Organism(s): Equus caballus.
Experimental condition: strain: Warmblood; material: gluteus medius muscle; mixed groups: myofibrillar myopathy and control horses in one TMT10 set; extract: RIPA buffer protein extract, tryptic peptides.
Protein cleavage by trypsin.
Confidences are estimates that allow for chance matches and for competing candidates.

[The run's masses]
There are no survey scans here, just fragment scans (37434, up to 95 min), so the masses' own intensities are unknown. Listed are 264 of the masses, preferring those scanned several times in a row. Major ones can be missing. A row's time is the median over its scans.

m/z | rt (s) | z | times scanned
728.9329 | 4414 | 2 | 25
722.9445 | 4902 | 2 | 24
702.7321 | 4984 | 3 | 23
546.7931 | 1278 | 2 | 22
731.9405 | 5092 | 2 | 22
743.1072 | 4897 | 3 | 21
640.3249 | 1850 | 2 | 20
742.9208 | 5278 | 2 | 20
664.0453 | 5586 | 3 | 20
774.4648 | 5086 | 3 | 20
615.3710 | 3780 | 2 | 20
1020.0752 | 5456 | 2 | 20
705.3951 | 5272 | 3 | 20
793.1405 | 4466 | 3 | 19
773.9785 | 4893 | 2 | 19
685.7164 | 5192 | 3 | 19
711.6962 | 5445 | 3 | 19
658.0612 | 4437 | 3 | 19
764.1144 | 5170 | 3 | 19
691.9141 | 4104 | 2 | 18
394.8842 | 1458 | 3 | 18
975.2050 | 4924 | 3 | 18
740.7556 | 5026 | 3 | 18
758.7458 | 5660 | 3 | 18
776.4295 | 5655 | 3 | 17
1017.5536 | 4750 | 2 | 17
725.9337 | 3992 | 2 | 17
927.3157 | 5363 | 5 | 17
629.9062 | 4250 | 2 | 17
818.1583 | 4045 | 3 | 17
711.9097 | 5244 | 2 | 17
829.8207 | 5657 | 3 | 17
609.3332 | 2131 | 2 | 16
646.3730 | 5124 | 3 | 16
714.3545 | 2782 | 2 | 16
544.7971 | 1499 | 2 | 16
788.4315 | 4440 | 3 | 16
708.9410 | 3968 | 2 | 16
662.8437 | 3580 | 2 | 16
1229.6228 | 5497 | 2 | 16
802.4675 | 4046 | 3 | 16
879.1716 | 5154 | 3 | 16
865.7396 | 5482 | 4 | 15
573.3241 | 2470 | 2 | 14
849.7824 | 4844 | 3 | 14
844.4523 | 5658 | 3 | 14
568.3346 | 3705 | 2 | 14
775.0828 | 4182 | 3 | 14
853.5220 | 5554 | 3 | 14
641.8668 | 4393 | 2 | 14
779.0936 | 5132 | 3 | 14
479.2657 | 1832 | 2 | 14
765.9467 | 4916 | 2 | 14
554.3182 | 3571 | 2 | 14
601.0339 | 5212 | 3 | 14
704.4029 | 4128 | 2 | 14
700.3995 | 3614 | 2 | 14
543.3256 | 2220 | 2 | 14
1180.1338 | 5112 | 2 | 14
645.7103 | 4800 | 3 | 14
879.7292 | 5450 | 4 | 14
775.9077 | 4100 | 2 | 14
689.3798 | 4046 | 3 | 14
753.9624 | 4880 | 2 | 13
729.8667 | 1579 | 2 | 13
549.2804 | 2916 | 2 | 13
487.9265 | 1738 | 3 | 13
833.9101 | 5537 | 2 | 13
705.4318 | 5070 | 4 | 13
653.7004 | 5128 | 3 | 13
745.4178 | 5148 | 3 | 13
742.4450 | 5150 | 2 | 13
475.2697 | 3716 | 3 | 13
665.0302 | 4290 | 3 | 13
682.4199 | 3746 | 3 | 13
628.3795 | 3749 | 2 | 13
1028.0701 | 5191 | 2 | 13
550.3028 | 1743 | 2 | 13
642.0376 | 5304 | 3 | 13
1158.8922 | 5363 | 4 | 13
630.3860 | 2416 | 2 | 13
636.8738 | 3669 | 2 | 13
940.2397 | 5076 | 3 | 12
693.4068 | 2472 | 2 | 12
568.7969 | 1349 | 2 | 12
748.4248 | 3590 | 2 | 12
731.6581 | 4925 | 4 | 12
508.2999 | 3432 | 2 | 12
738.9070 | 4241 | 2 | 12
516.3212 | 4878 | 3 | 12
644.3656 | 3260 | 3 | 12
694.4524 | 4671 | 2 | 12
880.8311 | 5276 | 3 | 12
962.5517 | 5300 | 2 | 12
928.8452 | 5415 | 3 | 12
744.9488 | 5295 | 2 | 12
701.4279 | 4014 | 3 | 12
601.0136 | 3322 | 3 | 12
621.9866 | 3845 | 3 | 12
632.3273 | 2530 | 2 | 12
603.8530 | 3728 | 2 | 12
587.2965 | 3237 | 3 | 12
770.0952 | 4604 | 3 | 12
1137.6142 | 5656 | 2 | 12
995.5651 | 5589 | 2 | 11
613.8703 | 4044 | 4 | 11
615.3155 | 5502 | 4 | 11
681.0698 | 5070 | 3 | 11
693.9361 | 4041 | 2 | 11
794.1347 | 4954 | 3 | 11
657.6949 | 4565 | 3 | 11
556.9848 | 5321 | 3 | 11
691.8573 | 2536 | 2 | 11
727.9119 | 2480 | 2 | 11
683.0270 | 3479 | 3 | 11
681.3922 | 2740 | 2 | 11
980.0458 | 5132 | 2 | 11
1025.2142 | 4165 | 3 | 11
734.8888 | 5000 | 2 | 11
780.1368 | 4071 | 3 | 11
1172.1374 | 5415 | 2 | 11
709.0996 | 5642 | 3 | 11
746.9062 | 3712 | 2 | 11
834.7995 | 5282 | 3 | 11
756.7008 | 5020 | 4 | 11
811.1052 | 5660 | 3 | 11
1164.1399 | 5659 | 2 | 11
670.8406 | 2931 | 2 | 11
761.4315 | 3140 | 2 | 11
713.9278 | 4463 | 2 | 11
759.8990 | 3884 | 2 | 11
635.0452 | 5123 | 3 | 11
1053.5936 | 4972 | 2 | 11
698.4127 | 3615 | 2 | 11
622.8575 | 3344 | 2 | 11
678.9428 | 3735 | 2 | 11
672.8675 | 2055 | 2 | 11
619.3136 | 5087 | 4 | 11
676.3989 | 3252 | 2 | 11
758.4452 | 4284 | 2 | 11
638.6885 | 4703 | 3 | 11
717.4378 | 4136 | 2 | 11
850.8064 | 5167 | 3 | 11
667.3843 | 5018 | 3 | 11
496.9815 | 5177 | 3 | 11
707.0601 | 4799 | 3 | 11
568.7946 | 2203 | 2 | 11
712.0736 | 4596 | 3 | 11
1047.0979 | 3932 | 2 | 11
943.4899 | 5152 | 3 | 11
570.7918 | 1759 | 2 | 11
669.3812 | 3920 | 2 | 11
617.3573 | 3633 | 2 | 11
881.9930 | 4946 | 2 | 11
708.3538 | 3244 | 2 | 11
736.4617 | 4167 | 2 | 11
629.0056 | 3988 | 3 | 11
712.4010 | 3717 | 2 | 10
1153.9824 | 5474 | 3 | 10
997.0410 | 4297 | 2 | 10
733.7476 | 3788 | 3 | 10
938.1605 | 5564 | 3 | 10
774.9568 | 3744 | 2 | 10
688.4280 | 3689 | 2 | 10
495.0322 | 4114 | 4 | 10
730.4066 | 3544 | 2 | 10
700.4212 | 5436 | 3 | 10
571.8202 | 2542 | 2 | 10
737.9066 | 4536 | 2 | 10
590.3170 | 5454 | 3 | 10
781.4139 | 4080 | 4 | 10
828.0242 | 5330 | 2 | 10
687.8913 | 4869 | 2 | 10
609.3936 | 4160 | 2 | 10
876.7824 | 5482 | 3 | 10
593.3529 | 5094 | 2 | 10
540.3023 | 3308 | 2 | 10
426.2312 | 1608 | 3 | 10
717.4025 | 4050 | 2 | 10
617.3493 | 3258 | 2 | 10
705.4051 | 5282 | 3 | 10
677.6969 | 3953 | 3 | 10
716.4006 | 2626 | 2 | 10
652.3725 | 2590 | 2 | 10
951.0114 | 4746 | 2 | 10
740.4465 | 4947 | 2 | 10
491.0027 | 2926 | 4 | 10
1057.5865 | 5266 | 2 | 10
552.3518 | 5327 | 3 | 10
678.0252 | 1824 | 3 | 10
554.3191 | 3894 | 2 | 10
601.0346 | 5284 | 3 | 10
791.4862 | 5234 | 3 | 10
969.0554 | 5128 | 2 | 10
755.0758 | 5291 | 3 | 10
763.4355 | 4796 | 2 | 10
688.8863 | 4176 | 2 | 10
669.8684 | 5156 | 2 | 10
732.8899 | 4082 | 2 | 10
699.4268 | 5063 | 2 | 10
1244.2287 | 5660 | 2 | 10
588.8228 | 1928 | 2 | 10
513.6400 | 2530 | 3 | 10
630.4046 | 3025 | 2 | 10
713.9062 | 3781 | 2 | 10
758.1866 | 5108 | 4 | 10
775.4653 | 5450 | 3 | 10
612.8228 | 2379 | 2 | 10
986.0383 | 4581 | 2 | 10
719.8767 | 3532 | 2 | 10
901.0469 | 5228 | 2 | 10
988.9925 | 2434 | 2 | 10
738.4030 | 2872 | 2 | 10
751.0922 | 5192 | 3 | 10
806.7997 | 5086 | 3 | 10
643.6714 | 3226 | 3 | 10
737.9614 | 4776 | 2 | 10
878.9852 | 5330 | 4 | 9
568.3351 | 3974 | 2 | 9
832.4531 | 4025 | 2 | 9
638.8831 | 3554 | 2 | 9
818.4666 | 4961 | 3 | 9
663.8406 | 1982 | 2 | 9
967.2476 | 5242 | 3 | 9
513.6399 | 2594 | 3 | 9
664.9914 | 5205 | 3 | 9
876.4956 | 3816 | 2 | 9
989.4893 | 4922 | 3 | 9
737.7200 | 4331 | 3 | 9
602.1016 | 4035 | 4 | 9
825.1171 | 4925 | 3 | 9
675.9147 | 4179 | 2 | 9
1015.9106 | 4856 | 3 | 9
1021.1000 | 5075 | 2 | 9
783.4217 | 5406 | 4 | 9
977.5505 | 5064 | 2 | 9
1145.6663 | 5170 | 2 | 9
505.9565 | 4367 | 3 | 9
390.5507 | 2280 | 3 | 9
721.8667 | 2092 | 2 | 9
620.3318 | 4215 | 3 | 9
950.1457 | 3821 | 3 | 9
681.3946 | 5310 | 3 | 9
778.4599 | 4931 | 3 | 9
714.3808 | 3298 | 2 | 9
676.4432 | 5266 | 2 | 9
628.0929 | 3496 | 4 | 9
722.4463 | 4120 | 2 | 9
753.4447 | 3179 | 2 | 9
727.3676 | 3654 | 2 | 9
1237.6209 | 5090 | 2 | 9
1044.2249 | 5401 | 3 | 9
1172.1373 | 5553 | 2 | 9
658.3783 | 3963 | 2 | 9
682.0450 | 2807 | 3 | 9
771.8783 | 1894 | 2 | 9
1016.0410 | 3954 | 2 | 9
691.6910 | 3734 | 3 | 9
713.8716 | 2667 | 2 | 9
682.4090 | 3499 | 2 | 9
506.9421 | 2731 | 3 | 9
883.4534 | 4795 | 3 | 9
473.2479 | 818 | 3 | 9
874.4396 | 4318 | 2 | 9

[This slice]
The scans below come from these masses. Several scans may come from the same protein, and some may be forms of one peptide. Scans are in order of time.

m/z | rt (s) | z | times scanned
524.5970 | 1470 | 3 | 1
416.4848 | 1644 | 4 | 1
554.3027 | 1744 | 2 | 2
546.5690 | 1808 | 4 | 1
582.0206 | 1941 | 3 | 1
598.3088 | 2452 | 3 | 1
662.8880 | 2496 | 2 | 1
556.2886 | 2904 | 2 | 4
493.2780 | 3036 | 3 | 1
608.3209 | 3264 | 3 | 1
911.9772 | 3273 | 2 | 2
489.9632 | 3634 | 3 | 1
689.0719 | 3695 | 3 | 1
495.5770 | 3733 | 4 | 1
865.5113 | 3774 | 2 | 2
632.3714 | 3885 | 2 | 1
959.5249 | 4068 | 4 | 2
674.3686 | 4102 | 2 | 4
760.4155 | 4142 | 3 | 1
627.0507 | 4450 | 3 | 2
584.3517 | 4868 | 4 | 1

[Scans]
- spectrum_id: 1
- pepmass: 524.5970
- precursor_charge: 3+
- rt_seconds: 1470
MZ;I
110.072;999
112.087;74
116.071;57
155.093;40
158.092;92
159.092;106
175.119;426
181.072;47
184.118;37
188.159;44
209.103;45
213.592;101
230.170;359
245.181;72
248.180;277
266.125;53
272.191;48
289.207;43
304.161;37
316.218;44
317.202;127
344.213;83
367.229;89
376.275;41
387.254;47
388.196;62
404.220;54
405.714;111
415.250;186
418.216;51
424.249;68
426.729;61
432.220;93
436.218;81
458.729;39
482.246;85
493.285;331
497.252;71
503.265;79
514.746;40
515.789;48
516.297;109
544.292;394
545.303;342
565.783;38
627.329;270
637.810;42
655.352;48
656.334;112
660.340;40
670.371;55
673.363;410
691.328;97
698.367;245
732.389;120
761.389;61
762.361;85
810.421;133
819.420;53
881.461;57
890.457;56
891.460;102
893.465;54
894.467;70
Proposed sequence: (+229.16)-NAEM(+15.99)AHQLQER, confident, 99%
Peaks accounted for: y1 (175.119); y2 (304.161); y3 (432.220); y4 (545.303); y5 (673.363); y6 (810.421); y6++ (405.714); y7 (881.461); y8++ (514.746); b1 (344.213); b2 (415.250); b3 (544.292); b4 (691.328); b5 (762.361); y1-NH3 (158.092); y5-H2O (655.352); y5-NH3 (656.334); b4-CH4SO (627.329); b5-CH4SO (698.367); a1 (316.218); a2 (387.254); a3 (516.297); prec-CH4SO+++ (503.265); internal-AH (209.103); internal-HQ (266.125); H immonium (110.072); R-NH3 immonium (112.087); intact tag (230.170)

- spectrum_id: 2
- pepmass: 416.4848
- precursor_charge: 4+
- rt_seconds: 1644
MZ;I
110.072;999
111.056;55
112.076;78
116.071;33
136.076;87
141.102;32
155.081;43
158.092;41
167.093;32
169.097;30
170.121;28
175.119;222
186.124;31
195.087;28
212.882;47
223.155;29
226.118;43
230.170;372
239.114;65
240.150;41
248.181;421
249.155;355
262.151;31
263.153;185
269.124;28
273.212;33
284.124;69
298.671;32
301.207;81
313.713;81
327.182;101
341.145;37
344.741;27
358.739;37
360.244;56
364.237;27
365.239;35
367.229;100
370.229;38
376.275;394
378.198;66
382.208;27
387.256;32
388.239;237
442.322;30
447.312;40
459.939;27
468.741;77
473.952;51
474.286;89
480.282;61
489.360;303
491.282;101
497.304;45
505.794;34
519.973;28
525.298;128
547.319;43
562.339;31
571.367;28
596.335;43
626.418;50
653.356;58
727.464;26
Proposed sequence: (+229.16)-ASHAGPADTHLK(+229.16), confident, 99%
Peaks accounted for: y1 (376.275); y2 (489.360); y3 (626.418); y3++ (313.713); y4 (727.464); y4++ (364.237); y7++ (505.794); b1 (301.207); b2 (388.239); b3 (525.298); b3++ (263.153); b4 (596.335); b4++ (298.671); b5 (653.356); b5++ (327.182); b8++ (468.741); b2-H2O (370.229); a1 (273.212); a2 (360.244); a3 (497.304); internal-PA-CO (141.102); internal-GP (155.081); internal-PA (169.097); internal-AGP (226.118); internal-TH (239.114); internal-PAD (284.124); internal-GPAD (341.145); H immonium (110.072); intact tag (230.170)

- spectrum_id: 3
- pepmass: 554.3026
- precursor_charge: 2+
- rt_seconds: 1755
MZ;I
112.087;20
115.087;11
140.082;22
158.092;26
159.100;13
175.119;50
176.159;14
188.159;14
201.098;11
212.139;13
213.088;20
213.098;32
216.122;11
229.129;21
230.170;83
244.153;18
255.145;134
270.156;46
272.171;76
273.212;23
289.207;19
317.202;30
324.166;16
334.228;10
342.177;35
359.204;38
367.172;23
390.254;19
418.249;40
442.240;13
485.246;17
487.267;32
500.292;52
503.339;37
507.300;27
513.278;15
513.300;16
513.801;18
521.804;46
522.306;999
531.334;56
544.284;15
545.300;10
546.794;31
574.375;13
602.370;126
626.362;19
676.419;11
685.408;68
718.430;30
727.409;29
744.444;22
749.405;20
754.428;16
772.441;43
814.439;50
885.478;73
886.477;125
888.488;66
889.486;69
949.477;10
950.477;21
Proposed sequence: (+229.16)-STLAM(+15.99)SPR, confident, 99%
Peaks accounted for: y1 (175.119); y2 (272.171); y3 (359.204); b1 (317.202); b2 (418.249); b3 (531.334); b4 (602.370); b5 (749.405); y1-NH3 (158.092); y2-NH3 (255.145); y3-NH3 (342.177); y4-CH4SO (442.240); y5-CH4SO (513.278); y6-CH4SO (626.362); y7-CH4SO (727.409); b5-CH4SO (685.408); b6-CH4SO (772.441); a1 (289.207); a2 (390.254); a3 (503.339); a4 (574.375); prec-CH4SO++ (522.306); prec-H2O++ (545.300); R-NH3 immonium (112.087); intact tag (230.170)

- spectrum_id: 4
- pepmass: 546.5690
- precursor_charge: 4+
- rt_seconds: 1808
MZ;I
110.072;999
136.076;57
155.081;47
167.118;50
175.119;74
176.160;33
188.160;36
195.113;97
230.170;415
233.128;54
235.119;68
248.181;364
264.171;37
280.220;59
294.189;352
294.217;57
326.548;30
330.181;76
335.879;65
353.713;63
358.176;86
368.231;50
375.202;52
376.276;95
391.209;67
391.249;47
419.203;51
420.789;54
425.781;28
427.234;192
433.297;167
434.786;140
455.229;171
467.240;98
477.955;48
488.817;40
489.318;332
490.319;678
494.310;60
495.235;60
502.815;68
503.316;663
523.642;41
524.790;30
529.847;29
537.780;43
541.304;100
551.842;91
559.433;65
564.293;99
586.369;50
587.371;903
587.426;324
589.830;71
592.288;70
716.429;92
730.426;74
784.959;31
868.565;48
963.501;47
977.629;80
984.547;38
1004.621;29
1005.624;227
Proposed sequence: (+229.16)-K(+229.16)PPSHPPPYHPGGK(+229.16), confident, 99%
Peaks accounted for: y1 (376.276); y2 (433.297); y3 (490.319); y4 (587.371); y4++ (294.189); y7 (984.547); y8++ (541.304); y9++ (589.830); b1 (587.426); b1++ (294.217); b4 (868.565); b4++ (434.786); b5 (1005.624); b5++ (503.316); b5+++ (335.879); b6++ (551.842); b6+++ (368.231); b9++ (730.426); b4-H2O++ (425.781); b5-H2O++ (494.310); a1 (559.433); a5 (977.629); internal-PG (155.081); internal-PP-CO (167.118); internal-PP (195.113); internal-HP (235.119); internal-PPY (358.176); internal-PPSH (419.203); internal-PPPY (455.229); internal-PPYH (495.235); internal-PPPYH (592.288); H immonium (110.072); Y immonium (136.076); intact tag (230.170)

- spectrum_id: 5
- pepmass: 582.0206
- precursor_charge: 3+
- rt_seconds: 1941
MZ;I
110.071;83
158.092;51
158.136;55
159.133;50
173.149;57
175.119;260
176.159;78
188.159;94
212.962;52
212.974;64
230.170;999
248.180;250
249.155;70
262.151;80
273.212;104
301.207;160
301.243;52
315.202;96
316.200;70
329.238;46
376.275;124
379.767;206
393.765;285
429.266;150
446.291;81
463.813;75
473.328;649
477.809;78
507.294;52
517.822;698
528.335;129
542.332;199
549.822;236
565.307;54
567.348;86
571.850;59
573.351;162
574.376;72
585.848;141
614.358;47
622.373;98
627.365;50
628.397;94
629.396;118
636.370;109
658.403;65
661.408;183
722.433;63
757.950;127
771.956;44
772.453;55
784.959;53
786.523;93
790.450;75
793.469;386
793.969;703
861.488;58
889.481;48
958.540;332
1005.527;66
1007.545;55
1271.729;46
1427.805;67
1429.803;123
Proposed sequence: (+229.16)-AQK(+229.16)PAESTPK(+229.16), confident, 99%
Peaks accounted for: y1 (376.275); y2 (473.328); y3 (574.376); y4 (661.408); y5 (790.450); y6 (861.488); y7 (958.540); y8++ (658.403); y9++ (722.433); b1 (301.207); b2 (429.266); b3 (786.523); b3++ (393.765); b5++ (477.809); b6++ (542.332); b7++ (585.848); b8 (1271.729); b8++ (636.370); b8-H2O++ (627.365); a1 (273.212); intact tag (230.170)

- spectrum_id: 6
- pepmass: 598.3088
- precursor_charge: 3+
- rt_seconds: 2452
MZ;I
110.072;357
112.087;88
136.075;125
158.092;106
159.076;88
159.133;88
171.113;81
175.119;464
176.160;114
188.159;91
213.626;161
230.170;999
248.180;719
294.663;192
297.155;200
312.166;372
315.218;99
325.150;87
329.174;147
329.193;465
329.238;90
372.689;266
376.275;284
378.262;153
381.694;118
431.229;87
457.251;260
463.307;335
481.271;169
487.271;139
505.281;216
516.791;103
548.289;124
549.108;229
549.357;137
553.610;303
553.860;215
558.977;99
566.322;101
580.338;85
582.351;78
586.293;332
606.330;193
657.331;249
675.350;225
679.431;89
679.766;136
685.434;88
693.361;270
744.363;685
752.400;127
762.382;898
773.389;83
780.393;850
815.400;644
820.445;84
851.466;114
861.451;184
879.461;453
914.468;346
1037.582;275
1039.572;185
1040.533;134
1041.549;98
Proposed sequence: (+229.16)-SSTTSSVVASAEQPGR, confident, 99%
Peaks accounted for: y1 (175.119); y3 (329.193); y4 (457.251); y5 (586.293); y6 (657.331); y7 (744.363); y7++ (372.689); y8 (815.400); y9 (914.468); b3 (505.281); b4 (606.330); b5 (693.361); b6 (780.393); b7 (879.461); y1-NH3 (158.092); y3-NH3 (312.166); b3-H2O (487.271); b5-H2O (675.350); b6-H2O (762.382); b7-H2O (861.451); a6 (752.400); a7 (851.466); internal-AS (159.076); internal-VA (171.113); R-NH3 immonium (112.087); intact tag (230.170)

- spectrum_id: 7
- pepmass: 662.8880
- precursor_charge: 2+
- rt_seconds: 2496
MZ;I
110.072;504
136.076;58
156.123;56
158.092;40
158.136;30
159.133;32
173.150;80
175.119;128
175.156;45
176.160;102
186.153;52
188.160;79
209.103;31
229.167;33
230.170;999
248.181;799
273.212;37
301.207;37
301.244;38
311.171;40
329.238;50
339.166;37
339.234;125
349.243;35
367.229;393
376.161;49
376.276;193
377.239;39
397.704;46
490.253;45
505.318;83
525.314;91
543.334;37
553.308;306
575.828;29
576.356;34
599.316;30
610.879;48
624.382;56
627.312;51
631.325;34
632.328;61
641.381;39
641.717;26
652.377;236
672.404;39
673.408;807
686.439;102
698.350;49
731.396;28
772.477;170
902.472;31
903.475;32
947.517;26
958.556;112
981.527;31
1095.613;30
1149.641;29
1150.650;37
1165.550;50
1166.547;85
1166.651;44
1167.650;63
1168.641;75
Proposed sequence: (+229.16)-HWVPAEK(+229.16), confident, 99%
Peaks accounted for: y1 (376.276); y2 (505.318); y3 (576.356); y4 (673.408); y5 (772.477); y6 (958.556); b1 (367.229); b2 (553.308); b3 (652.377); a1 (339.234); a2 (525.314); a3 (624.382); H immonium (110.072); intact tag (230.170)

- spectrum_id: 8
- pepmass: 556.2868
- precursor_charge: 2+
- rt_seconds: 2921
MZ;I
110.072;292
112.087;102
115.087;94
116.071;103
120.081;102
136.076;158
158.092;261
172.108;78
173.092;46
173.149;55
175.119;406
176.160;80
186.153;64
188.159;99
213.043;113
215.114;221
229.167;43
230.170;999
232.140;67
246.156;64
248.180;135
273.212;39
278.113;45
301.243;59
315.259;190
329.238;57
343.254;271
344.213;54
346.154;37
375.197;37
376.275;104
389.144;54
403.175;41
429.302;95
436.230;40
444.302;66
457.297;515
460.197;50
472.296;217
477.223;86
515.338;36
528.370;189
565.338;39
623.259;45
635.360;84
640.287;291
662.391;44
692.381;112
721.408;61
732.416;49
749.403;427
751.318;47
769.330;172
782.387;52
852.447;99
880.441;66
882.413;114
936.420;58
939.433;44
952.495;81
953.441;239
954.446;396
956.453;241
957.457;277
Proposed sequence: (+229.16)-LEYGGMGR, confident, 99%
Peaks accounted for: y1 (175.119); y2 (232.140); y5 (477.223); y6 (640.287); y7 (769.330); b1 (343.254); b2 (472.296); b3 (635.360); b4 (692.381); b5 (749.403); b6 (880.441); y1-NH3 (158.092); y2-NH3 (215.114); y3-NH3 (346.154); y4-NH3 (403.175); y5-NH3 (460.197); y6-NH3 (623.259); y7-H2O (751.318); a1 (315.259); a2 (444.302); a5 (721.408); a6 (852.447); internal-YGG (278.113); R-NH3 immonium (112.087); Y immonium (136.076); intact tag (230.170)

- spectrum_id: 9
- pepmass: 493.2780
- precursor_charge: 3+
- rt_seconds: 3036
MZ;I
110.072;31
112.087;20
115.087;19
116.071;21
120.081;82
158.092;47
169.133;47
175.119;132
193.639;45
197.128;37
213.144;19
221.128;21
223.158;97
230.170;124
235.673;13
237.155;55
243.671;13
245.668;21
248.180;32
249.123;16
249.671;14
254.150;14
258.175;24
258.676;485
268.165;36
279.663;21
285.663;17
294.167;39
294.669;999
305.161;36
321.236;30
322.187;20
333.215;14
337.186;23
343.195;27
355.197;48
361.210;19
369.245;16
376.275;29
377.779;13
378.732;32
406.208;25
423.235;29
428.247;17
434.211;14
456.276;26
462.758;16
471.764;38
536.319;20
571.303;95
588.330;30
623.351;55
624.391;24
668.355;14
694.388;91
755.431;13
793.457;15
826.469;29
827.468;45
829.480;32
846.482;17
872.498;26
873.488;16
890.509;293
Proposed sequence: (+229.16)-RSDPVASLTFR, confident, 99%
Peaks accounted for: y1 (175.119); y2 (322.187); y3 (423.235); y4 (536.319); y5 (623.351); y6 (694.388); y7 (793.457); y8 (890.509); b1++ (193.639); b2++ (237.155); b3 (588.330); b3++ (294.669); b4++ (343.195); b6++ (428.247); b7++ (471.764); y1-NH3 (158.092); y2-NH3 (305.161); y3-NH3 (406.208); y8-H2O (872.498); y8-NH3 (873.488); b2-NH3 (456.276); b3-NH3 (571.303); b3-H2O++ (285.663); b4-NH3 (668.355); b7-H2O++ (462.758); internal-PV-CO (169.133); internal-PV (197.128); internal-TF-CO (221.128); internal-TF (249.123); internal-PVA (268.165); internal-PVAS (355.197); R-NH3 immonium (112.087); F immonium (120.081); intact tag (230.170)

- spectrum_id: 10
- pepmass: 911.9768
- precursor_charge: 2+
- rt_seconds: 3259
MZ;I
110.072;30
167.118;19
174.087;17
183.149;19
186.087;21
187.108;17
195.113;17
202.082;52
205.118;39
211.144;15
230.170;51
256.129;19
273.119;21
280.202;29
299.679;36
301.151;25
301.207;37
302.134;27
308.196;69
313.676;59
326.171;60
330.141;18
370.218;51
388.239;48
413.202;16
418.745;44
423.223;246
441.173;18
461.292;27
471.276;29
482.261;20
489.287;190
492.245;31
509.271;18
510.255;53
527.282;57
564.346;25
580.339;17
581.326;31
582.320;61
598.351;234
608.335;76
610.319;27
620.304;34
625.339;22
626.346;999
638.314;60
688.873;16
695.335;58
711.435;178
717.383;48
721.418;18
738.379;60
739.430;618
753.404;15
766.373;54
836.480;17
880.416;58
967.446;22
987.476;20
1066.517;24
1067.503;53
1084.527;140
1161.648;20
Proposed sequence: (+229.16)-ASTHIPPLDSQGANSV, confident, 99%
Peaks accounted for: y2 (205.118); y10 (987.476); y11 (1084.527); b1 (301.207); b2 (388.239); b3 (489.287); b4 (626.346); b5 (739.430); b6 (836.480); b9 (1161.648); b9++ (581.326); b11++ (688.873); b12++ (717.383); y2-H2O (187.108); y3-H2O (301.151); y3-NH3 (302.134); y11-H2O (1066.517); y11-NH3 (1067.503); b3-H2O (471.276); b4-H2O (608.335); b5-H2O (721.418); a3 (461.292); a4 (598.351); a5 (711.435); internal-PP-CO (167.118); internal-NS-CO (174.087); internal-IP-CO (183.149); internal-QG (186.087); internal-PP (195.113); internal-NS (202.082); internal-IP (211.144); internal-SQG (273.119); internal-IPP (308.196); internal-PLD (326.171); internal-GANS (330.141); internal-PLDS (413.202); internal-PPLD (423.223); internal-PPLDS (510.255); internal-PPLDSQ (638.314); H immonium (110.072); intact tag (230.170)

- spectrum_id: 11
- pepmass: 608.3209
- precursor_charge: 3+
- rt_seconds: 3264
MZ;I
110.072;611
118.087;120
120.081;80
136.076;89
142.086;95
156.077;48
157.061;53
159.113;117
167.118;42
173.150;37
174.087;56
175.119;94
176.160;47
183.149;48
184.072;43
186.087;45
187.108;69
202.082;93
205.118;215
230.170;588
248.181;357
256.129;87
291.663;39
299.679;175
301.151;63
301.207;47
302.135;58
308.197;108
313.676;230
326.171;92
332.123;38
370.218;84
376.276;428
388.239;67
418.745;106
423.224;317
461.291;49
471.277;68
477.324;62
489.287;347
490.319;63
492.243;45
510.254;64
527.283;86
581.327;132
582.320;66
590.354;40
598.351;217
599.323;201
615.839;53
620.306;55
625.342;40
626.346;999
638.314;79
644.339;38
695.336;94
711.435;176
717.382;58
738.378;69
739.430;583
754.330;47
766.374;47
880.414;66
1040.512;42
Same neutral mass as scan 10, in a different charge state and at about the same time. Recurring here: scan 10's b1, b2, b3, b4, b5, b9++, b12++ and y2.
Proposed sequence: (+229.16)-ASTHIPPLDSQGANSV, confident, 99%
Peaks accounted for: y1 (118.087); y2 (205.118); b1 (301.207); b2 (388.239); b3 (489.287); b4 (626.346); b4++ (313.676); b5 (739.430); b5++ (370.218); b6++ (418.745); b9++ (581.327); b12++ (717.382); y2-H2O (187.108); y3-H2O (301.151); y3-NH3 (302.135); b3-H2O (471.277); b10-H2O++ (615.839); a3 (461.291); a4 (598.351); a5 (711.435); internal-NS-CO (174.087); internal-NS-H2O (184.072); internal-QG (186.087); internal-NS (202.082); internal-IPP (308.197); internal-PLD (326.171); internal-PPLD (423.224); internal-PPLDS (510.254); internal-PPLDSQ (638.314); H immonium (110.072); intact tag (230.170)

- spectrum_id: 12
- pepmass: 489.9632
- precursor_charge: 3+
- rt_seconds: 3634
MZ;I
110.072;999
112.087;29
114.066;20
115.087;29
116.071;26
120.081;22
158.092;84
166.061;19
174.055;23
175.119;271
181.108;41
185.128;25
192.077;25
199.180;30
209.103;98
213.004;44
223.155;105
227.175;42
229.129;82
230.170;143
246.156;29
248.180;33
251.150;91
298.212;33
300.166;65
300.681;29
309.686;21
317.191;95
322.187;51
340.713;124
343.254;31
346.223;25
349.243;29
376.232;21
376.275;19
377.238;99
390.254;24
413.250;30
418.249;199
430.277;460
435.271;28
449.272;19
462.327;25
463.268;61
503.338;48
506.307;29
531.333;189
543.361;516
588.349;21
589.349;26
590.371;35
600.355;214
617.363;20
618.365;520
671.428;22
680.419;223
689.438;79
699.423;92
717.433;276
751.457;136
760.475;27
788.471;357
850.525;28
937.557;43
Proposed sequence: (+229.16)-STISVAHLLAAR, confident, 99%
Peaks accounted for: y1 (175.119); y2 (246.156); y4 (430.277); y5 (543.361); y6 (680.419); y6++ (340.713); y7 (751.457); y7++ (376.232); y8 (850.525); y9 (937.557); b2 (418.249); b3 (531.333); b4 (618.365); b5 (717.433); b6 (788.471); b7++ (463.268); y1-NH3 (158.092); y2-NH3 (229.129); y3-NH3 (300.166); y4-NH3 (413.250); b4-H2O (600.355); b5-H2O (699.423); a2 (390.254); a3 (503.338); a4 (590.371); a5 (689.438); a6 (760.475); internal-AH-CO (181.108); internal-LA (185.128); internal-LL-CO (199.180); internal-AH (209.103); internal-HL-CO (223.155); internal-LL (227.175); internal-HL (251.150); internal-LLA (298.212); internal-AHL (322.187); internal-AHLL (435.271); H immonium (110.072); R-NH3 immonium (112.087); intact tag (230.170)

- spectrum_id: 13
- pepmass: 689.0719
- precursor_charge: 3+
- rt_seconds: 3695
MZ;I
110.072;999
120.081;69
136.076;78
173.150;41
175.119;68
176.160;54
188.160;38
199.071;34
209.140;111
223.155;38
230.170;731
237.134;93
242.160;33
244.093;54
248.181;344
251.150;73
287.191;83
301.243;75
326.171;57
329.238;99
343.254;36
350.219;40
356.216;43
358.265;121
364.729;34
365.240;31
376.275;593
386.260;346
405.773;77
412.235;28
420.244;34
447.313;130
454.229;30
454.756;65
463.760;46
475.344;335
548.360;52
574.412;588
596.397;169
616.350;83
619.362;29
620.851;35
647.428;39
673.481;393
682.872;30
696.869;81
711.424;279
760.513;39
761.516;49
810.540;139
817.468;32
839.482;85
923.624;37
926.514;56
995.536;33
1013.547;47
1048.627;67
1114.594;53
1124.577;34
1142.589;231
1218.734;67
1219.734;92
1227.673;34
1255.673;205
Proposed sequence: (+229.16)-GVPLDQSSELHVVVK(+229.16), confident, 99%
Peaks accounted for: y1 (376.275); y2 (475.344); y3 (574.412); y4 (673.481); y5 (810.540); y5++ (405.773); y6 (923.624); b1 (287.191); b2 (386.260); b4 (596.397); b5 (711.424); b6 (839.482); b7 (926.514); b8 (1013.547); b9 (1142.589); b10 (1255.673); b11++ (696.869); b8-H2O (995.536); b9-H2O (1124.577); a2 (358.265); a9 (1114.594); a10 (1227.673); internal-HV-CO (209.140); internal-LH-CO (223.155); internal-HV (237.134); internal-DQ (244.093); internal-LH (251.150); internal-PLD (326.171); internal-LHV (350.219); internal-PLDQ (454.229); H immonium (110.072); intact tag (230.170)

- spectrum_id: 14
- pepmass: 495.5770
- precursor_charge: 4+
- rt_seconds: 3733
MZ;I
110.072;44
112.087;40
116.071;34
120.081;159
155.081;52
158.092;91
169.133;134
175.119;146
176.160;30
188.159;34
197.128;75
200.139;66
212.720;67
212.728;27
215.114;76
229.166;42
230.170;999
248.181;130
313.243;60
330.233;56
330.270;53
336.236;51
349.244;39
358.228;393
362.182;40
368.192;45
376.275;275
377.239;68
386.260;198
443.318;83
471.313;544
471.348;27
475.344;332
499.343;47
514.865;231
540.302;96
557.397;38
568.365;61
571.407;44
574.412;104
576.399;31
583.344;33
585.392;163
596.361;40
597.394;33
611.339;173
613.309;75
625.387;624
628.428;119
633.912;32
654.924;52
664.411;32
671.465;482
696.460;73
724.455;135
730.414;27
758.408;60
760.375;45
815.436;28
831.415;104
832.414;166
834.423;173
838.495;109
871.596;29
Proposed sequence: (+229.16)-QLPGVNIK(+229.16)PVVK(+229.16), confident, 99%
Peaks accounted for: y1 (376.275); y2 (475.344); y3 (574.412); y4 (671.465); y4++ (336.236); y5++ (514.865); y6++ (571.407); y7++ (628.428); b1 (358.228); b2 (471.313); b3 (568.365); b4 (625.387); b5 (724.455); b6 (838.495); b8++ (654.924); a1 (330.233); a2 (443.318); a4 (597.394); a5 (696.460); internal-PG (155.081); internal-PV-CO (169.133); internal-PV (197.128); internal-PGVN (368.192); internal-IK(+229.16) (471.348); internal-NIK(+229.16) (585.392); intact tag (230.170)

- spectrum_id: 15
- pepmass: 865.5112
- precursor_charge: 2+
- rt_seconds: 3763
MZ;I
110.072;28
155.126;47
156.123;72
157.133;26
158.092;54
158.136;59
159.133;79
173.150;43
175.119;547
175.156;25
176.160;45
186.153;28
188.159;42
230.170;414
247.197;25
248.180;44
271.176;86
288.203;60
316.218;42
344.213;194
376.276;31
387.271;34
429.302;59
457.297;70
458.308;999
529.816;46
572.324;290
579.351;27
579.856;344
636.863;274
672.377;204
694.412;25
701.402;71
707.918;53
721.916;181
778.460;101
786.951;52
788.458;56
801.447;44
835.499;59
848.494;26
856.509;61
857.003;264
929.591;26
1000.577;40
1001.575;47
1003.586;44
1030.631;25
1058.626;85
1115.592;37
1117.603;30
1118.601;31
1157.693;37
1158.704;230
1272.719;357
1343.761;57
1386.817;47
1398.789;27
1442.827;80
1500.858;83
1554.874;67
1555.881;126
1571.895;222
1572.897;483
Proposed sequence: (+229.16)-NIDK(+229.16)EVDAVLR, confident, 99%
Peaks accounted for: y1 (175.119); y2 (288.203); y3 (387.271); y4 (458.308); y7 (801.447); y8 (1158.704); y8++ (579.856); y10 (1386.817); b1 (344.213); b2 (457.297); b3 (572.324); b5 (1058.626); b5++ (529.816); b6 (1157.693); b6++ (579.351); b7 (1272.719); b7++ (636.863); b8 (1343.761); b8++ (672.377); b9 (1442.827); b9++ (721.916); b10++ (778.460); y1-NH3 (158.092); y2-NH3 (271.176); a1 (316.218); a2 (429.302); a5 (1030.631); prec-H2O++ (856.509); prec-NH3++ (857.003); internal-DK(+229.16)EV (701.402); intact tag (230.170)

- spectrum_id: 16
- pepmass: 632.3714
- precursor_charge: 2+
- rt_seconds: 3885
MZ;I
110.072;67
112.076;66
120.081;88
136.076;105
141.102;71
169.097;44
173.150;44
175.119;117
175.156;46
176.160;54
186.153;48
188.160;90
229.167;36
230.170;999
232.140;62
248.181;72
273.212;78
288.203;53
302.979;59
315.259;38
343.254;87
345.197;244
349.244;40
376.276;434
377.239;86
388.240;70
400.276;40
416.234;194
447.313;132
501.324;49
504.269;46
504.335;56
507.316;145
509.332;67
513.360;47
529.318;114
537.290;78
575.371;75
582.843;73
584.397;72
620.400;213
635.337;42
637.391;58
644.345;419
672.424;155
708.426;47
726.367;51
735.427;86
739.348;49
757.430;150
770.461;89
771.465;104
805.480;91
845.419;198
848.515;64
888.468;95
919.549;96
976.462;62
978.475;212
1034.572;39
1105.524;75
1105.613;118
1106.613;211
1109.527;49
Proposed sequence: (+229.16)-DAIDLMK(+229.16), confident, 99%
Peaks accounted for: y1 (376.276); y2 (507.316); y3 (620.400); y4 (735.427); y5 (848.515); y6 (919.549); b1 (345.197); b2 (416.234); b3 (529.318); b4 (644.345); b5 (757.430); b6 (888.468); a2 (388.240); a3 (501.324); intact tag (230.170)

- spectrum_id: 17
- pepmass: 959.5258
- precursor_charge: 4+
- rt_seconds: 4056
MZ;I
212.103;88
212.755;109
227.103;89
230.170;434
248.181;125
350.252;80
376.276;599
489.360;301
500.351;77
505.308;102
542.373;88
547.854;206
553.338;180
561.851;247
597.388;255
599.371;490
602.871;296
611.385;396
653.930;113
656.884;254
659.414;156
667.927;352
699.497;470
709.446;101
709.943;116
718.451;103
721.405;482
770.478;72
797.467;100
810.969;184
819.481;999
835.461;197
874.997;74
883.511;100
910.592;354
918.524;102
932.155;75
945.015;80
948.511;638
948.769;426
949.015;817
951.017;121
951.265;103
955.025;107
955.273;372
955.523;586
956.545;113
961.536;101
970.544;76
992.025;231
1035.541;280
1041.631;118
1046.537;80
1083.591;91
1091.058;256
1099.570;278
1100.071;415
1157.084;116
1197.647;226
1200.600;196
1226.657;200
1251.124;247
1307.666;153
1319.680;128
Proposed sequence: (+229.16)-RRPTPATLVLTSDQSSPEIDEDRMPNPLLK(+229.16), confident, 99%
Peaks accounted for: y1 (376.276); y2 (489.360); y4 (699.497); y4++ (350.252); y6 (910.592); y7 (1041.631); y8++ (599.371); y9++ (656.884); y10++ (721.405); y12++ (835.461); y14++ (948.511); y15++ (992.025); y16++ (1035.541); y17++ (1099.570); y18++ (1157.084); y19++ (1200.600); y20++ (1251.124); y21++ (1307.666); b2 (542.373); b7++ (505.308); b8++ (561.851); b9++ (611.385); b10++ (667.927); b11++ (718.451); b13++ (819.481); b14++ (883.511); b16++ (970.544); b18++ (1083.591); b20++ (1197.647); b22++ (1319.680); b23+++ (932.155); y17-NH3++ (1091.058); b8-NH3++ (553.338); b9-NH3++ (602.871); b10-NH3++ (659.414); b11-H2O++ (709.446); b11-NH3++ (709.943); b13-NH3++ (810.969); b14-NH3++ (874.997); b16-H2O++ (961.536); prec-H2O++++ (955.025); prec-NH3++++ (955.273); internal-PN (212.103); internal-PE (227.103); intact tag (230.170); y14++ isotope (949.015); prec-NH3++++ isotope (955.523); y17++ isotope (1100.071)

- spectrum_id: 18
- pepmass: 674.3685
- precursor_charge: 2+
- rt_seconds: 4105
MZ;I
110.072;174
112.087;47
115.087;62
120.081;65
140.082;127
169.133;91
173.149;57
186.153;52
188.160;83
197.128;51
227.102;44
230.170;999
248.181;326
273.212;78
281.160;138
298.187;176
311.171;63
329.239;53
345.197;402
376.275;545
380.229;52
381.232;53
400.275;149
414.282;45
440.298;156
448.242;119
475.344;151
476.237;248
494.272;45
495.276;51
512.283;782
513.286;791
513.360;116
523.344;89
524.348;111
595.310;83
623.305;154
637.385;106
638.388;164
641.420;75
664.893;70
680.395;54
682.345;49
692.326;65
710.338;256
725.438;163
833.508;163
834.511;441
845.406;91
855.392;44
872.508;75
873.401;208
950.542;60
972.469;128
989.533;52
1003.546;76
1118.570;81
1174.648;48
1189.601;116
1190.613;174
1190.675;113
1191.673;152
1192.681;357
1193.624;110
Proposed sequence: (+229.16)-DMFSYVK(+229.16), confident, 99%
Peaks accounted for: y1 (376.275); y2 (475.344); y4 (725.438); y5 (872.508); y6 (1003.546); b1 (345.197); b2 (476.237); b3 (623.305); b4 (710.338); b5 (873.401); b6 (972.469); b4-H2O (692.326); b5-H2O (855.392); a2 (448.242); a3 (595.310); a4 (682.345); a5 (845.406); F immonium (120.081); intact tag (230.170)

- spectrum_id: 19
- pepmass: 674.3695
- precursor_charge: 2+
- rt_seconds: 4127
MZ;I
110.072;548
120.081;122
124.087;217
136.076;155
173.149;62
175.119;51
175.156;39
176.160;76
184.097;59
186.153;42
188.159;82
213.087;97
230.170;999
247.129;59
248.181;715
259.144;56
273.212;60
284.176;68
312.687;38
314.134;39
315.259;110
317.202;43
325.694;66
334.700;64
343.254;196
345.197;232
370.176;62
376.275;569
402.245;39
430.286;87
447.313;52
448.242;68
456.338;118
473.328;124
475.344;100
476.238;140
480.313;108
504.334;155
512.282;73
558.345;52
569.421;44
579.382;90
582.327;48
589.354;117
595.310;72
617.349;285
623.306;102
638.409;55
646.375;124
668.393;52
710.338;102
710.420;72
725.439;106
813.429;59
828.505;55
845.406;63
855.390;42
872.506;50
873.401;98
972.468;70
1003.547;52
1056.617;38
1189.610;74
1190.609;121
The same precursor as scan 18 and at about the same time. Shared peaks include that scan's b4, b5, b6, y1, y2, y4, y5 and y6.
Proposed sequence: (+229.16)-DMFSYVK(+229.16), confident, 99%
Peaks accounted for: y1 (376.275); y2 (475.344); y3 (638.409); y4 (725.439); y5 (872.506); y6 (1003.547); b1 (345.197); b2 (476.238); b3 (623.306); b4 (710.338); b5 (873.401); b6 (972.468); b5-H2O (855.390); a1 (317.202); a2 (448.242); a3 (595.310); a5 (845.406); F immonium (120.081); Y immonium (136.076); intact tag (230.170)

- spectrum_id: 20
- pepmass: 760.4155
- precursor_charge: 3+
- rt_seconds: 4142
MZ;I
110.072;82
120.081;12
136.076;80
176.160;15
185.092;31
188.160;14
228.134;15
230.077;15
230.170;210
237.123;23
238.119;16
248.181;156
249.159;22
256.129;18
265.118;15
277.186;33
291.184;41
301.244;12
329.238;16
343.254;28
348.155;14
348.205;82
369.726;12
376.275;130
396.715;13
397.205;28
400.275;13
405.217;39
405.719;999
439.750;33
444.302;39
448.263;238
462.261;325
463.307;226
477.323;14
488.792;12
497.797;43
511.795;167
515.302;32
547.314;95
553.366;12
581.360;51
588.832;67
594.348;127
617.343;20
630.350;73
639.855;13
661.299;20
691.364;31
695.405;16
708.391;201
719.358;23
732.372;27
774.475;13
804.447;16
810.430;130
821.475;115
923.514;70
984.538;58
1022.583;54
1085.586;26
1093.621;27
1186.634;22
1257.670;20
Proposed sequence: (+229.16)-LTHNDIVATTYLNMSK(+229.16), confident, 99%
Peaks accounted for: y1 (376.275); y2 (463.307); y3 (594.348); y4 (708.391); y5 (821.475); y6 (984.538); y7 (1085.586); y8 (1186.634); y9 (1257.670); b1 (343.254); b2 (444.302); b3 (581.360); b3++ (291.184); b4 (695.405); b4++ (348.205); b5 (810.430); b5++ (405.719); b6 (923.514); b6++ (462.261); b7 (1022.583); b7++ (511.795); b8 (1093.621); b8++ (547.314); y4-NH3 (691.364); y5-NH3 (804.447); b5-H2O++ (396.715); b5-NH3++ (397.205); b9-H2O++ (588.832); a3 (553.366); internal-LN (228.134); internal-ND (230.077); internal-TY-CO (237.123); internal-TY (265.118); H immonium (110.072); Y immonium (136.076); intact tag (230.170)

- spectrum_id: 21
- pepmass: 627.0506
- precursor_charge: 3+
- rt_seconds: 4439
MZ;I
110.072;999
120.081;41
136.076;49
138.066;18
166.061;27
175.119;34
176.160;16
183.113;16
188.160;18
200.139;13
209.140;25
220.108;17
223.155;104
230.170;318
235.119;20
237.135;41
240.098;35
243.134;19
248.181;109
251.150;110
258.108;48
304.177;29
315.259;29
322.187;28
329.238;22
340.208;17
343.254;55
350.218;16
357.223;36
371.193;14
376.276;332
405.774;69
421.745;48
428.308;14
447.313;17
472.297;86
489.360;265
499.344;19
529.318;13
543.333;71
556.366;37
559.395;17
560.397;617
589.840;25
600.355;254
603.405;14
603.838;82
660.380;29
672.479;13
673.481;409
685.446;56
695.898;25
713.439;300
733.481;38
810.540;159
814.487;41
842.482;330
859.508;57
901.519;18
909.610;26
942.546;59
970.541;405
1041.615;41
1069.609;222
Proposed sequence: (+229.16)-LEAGLEQVHLALK(+229.16), confident, 99%
Peaks accounted for: y1 (376.276); y2 (489.360); y3 (560.397); y4 (673.481); y5 (810.540); y5++ (405.774); y6 (909.610); b1 (343.254); b2 (472.297); b3 (543.333); b4 (600.355); b5 (713.439); b6 (842.482); b7 (970.541); b8 (1069.609); b9++ (603.838); b10++ (660.380); b11++ (695.898); a1 (315.259); a5 (685.446); a6 (814.487); a7 (942.546); a8 (1041.615); internal-VH-CO (209.140); internal-HL-CO (223.155); internal-VH (237.135); internal-EQ-H2O (240.098); internal-LE (243.134); internal-HL (251.150); internal-EQ (258.108); internal-HLA (322.187); internal-VHL (350.218); internal-LEQ (371.193); H immonium (110.072); intact tag (230.170)

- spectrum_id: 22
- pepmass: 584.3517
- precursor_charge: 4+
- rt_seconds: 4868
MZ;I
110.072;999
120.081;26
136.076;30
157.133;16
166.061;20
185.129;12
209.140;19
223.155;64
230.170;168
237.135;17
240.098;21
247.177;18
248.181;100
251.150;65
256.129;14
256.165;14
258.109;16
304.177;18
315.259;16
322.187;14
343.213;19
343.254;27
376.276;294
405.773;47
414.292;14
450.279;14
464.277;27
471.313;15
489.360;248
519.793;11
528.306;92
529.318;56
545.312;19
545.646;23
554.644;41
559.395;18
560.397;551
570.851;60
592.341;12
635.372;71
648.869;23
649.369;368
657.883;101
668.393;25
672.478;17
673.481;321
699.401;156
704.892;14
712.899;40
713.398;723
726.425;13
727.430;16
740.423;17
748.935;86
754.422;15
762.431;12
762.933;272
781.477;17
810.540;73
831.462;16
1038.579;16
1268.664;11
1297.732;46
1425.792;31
Against scan 21, the neutral mass is about 455.25 Da heavier. The peaks in common include scan 21's b1, y1, y2, y3, y4, y5 and y5++. Moved by the same mass, divided by the ion's charge: that scan's b6 to 1297.732 (b10 here), b7 to 1425.792 (b11 here), b9++ to 831.462 (b13++ here).
Proposed sequence: (+229.16)-IADRLEAGLEQVHLALK(+229.16), confident, 99%
Peaks accounted for: y1 (376.276); y2 (489.360); y3 (560.397); y4 (673.481); y5 (810.540); y5++ (405.773); b1 (343.254); b2 (414.292); b3 (529.318); b4++ (343.213); b6++ (464.277); b8++ (528.306); b10 (1297.732); b10++ (649.369); b11 (1425.792); b11++ (713.398); b12++ (762.933); b13++ (831.462); b13+++ (554.644); b14+++ (592.341); b4-NH3 (668.393); b5-NH3 (781.477); b8-NH3 (1038.579); b8-NH3++ (519.793); b11-NH3++ (704.892); b12-NH3++ (754.422); a1 (315.259); internal-LA-CO (157.133); internal-LA (185.129); internal-VH-CO (209.140); internal-HL-CO (223.155); internal-VH (237.135); internal-EQ-H2O (240.098); internal-HL (251.150); internal-EQ (258.109); internal-HLA (322.187); H immonium (110.072); intact tag (230.170)

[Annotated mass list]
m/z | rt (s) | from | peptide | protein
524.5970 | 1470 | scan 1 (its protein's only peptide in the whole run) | (+229.16)-NAEM(+15.99)AHQLQER | OXA1L (rests on one peptide)
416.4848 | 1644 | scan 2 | (+229.16)-ASHAGPADTHLK(+229.16) | HOMER2
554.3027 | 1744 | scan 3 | (+229.16)-STLAM(+15.99)SPR | PPP1R1A
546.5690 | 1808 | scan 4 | (+229.16)-K(+229.16)PPSHPPPYHPGGK(+229.16) | DYSF
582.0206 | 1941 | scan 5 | (+229.16)-AQK(+229.16)PAESTPK(+229.16) | PPP1R1A
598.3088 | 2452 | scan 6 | (+229.16)-SSTTSSVVASAEQPGR | PPP1R2
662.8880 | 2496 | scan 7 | (+229.16)-HWVPAEK(+229.16) | DYSF
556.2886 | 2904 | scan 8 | (+229.16)-LEYGGMGR | CMBL
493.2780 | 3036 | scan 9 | (+229.16)-RSDPVASLTFR | DYSF
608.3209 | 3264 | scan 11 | (+229.16)-ASTHIPPLDSQGANSV | PPP1R1A
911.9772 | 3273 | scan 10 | (+229.16)-ASTHIPPLDSQGANSV | PPP1R1A
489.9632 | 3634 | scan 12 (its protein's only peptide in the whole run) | (+229.16)-STISVAHLLAAR | FAM98A (rests on one peptide)
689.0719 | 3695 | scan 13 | (+229.16)-GVPLDQSSELHVVVK(+229.16) | DYSF
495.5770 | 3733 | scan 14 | (+229.16)-QLPGVNIK(+229.16)PVVK(+229.16) | DYSF
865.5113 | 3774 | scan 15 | (+229.16)-NIDK(+229.16)EVDAVLR | CMBL
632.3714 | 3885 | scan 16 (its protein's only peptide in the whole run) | (+229.16)-DAIDLMK(+229.16) | BPHL (rests on one peptide)
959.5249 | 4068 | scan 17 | (+229.16)-RRPTPATLVLTSDQSSPEIDEDRMPNPLLK(+229.16) | PPP1R1A
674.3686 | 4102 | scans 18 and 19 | (+229.16)-DMFSYVK(+229.16) | NDUFC2
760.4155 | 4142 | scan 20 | (+229.16)-LTHNDIVATTYLNMSK(+229.16) | DYSF
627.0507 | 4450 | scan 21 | (+229.16)-LEAGLEQVHLALK(+229.16) | DYSF
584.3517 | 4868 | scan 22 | (+229.16)-IADRLEAGLEQVHLALK(+229.16) | DYSF

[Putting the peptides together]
- Scans 3, 5, 10, 11 and 17: 4 peptides of Protein phosphatase 1 regulatory subunit 1A (PPP1R1A, A0A3Q2HRU2). These scans cover residues 114-151, 241-250 and 264-279 of its 279 residues.
- Scans 4, 7, 9, 13, 14, 20, 21 and 22: 8 peptides of Dysferlin (DYSF, A0A9L0R8C2). These scans cover residues 273-283, 310-324, 475-488, 518-529, 756-771, 968-984 and 1313-1319 of its 2388 residues.
- Scans 8 and 15: 2 peptides of Carboxymethylenebutenolidase homolog (CMBL, F6UL42). These scans cover residues 16-23 and 105-115 of its 245 residues.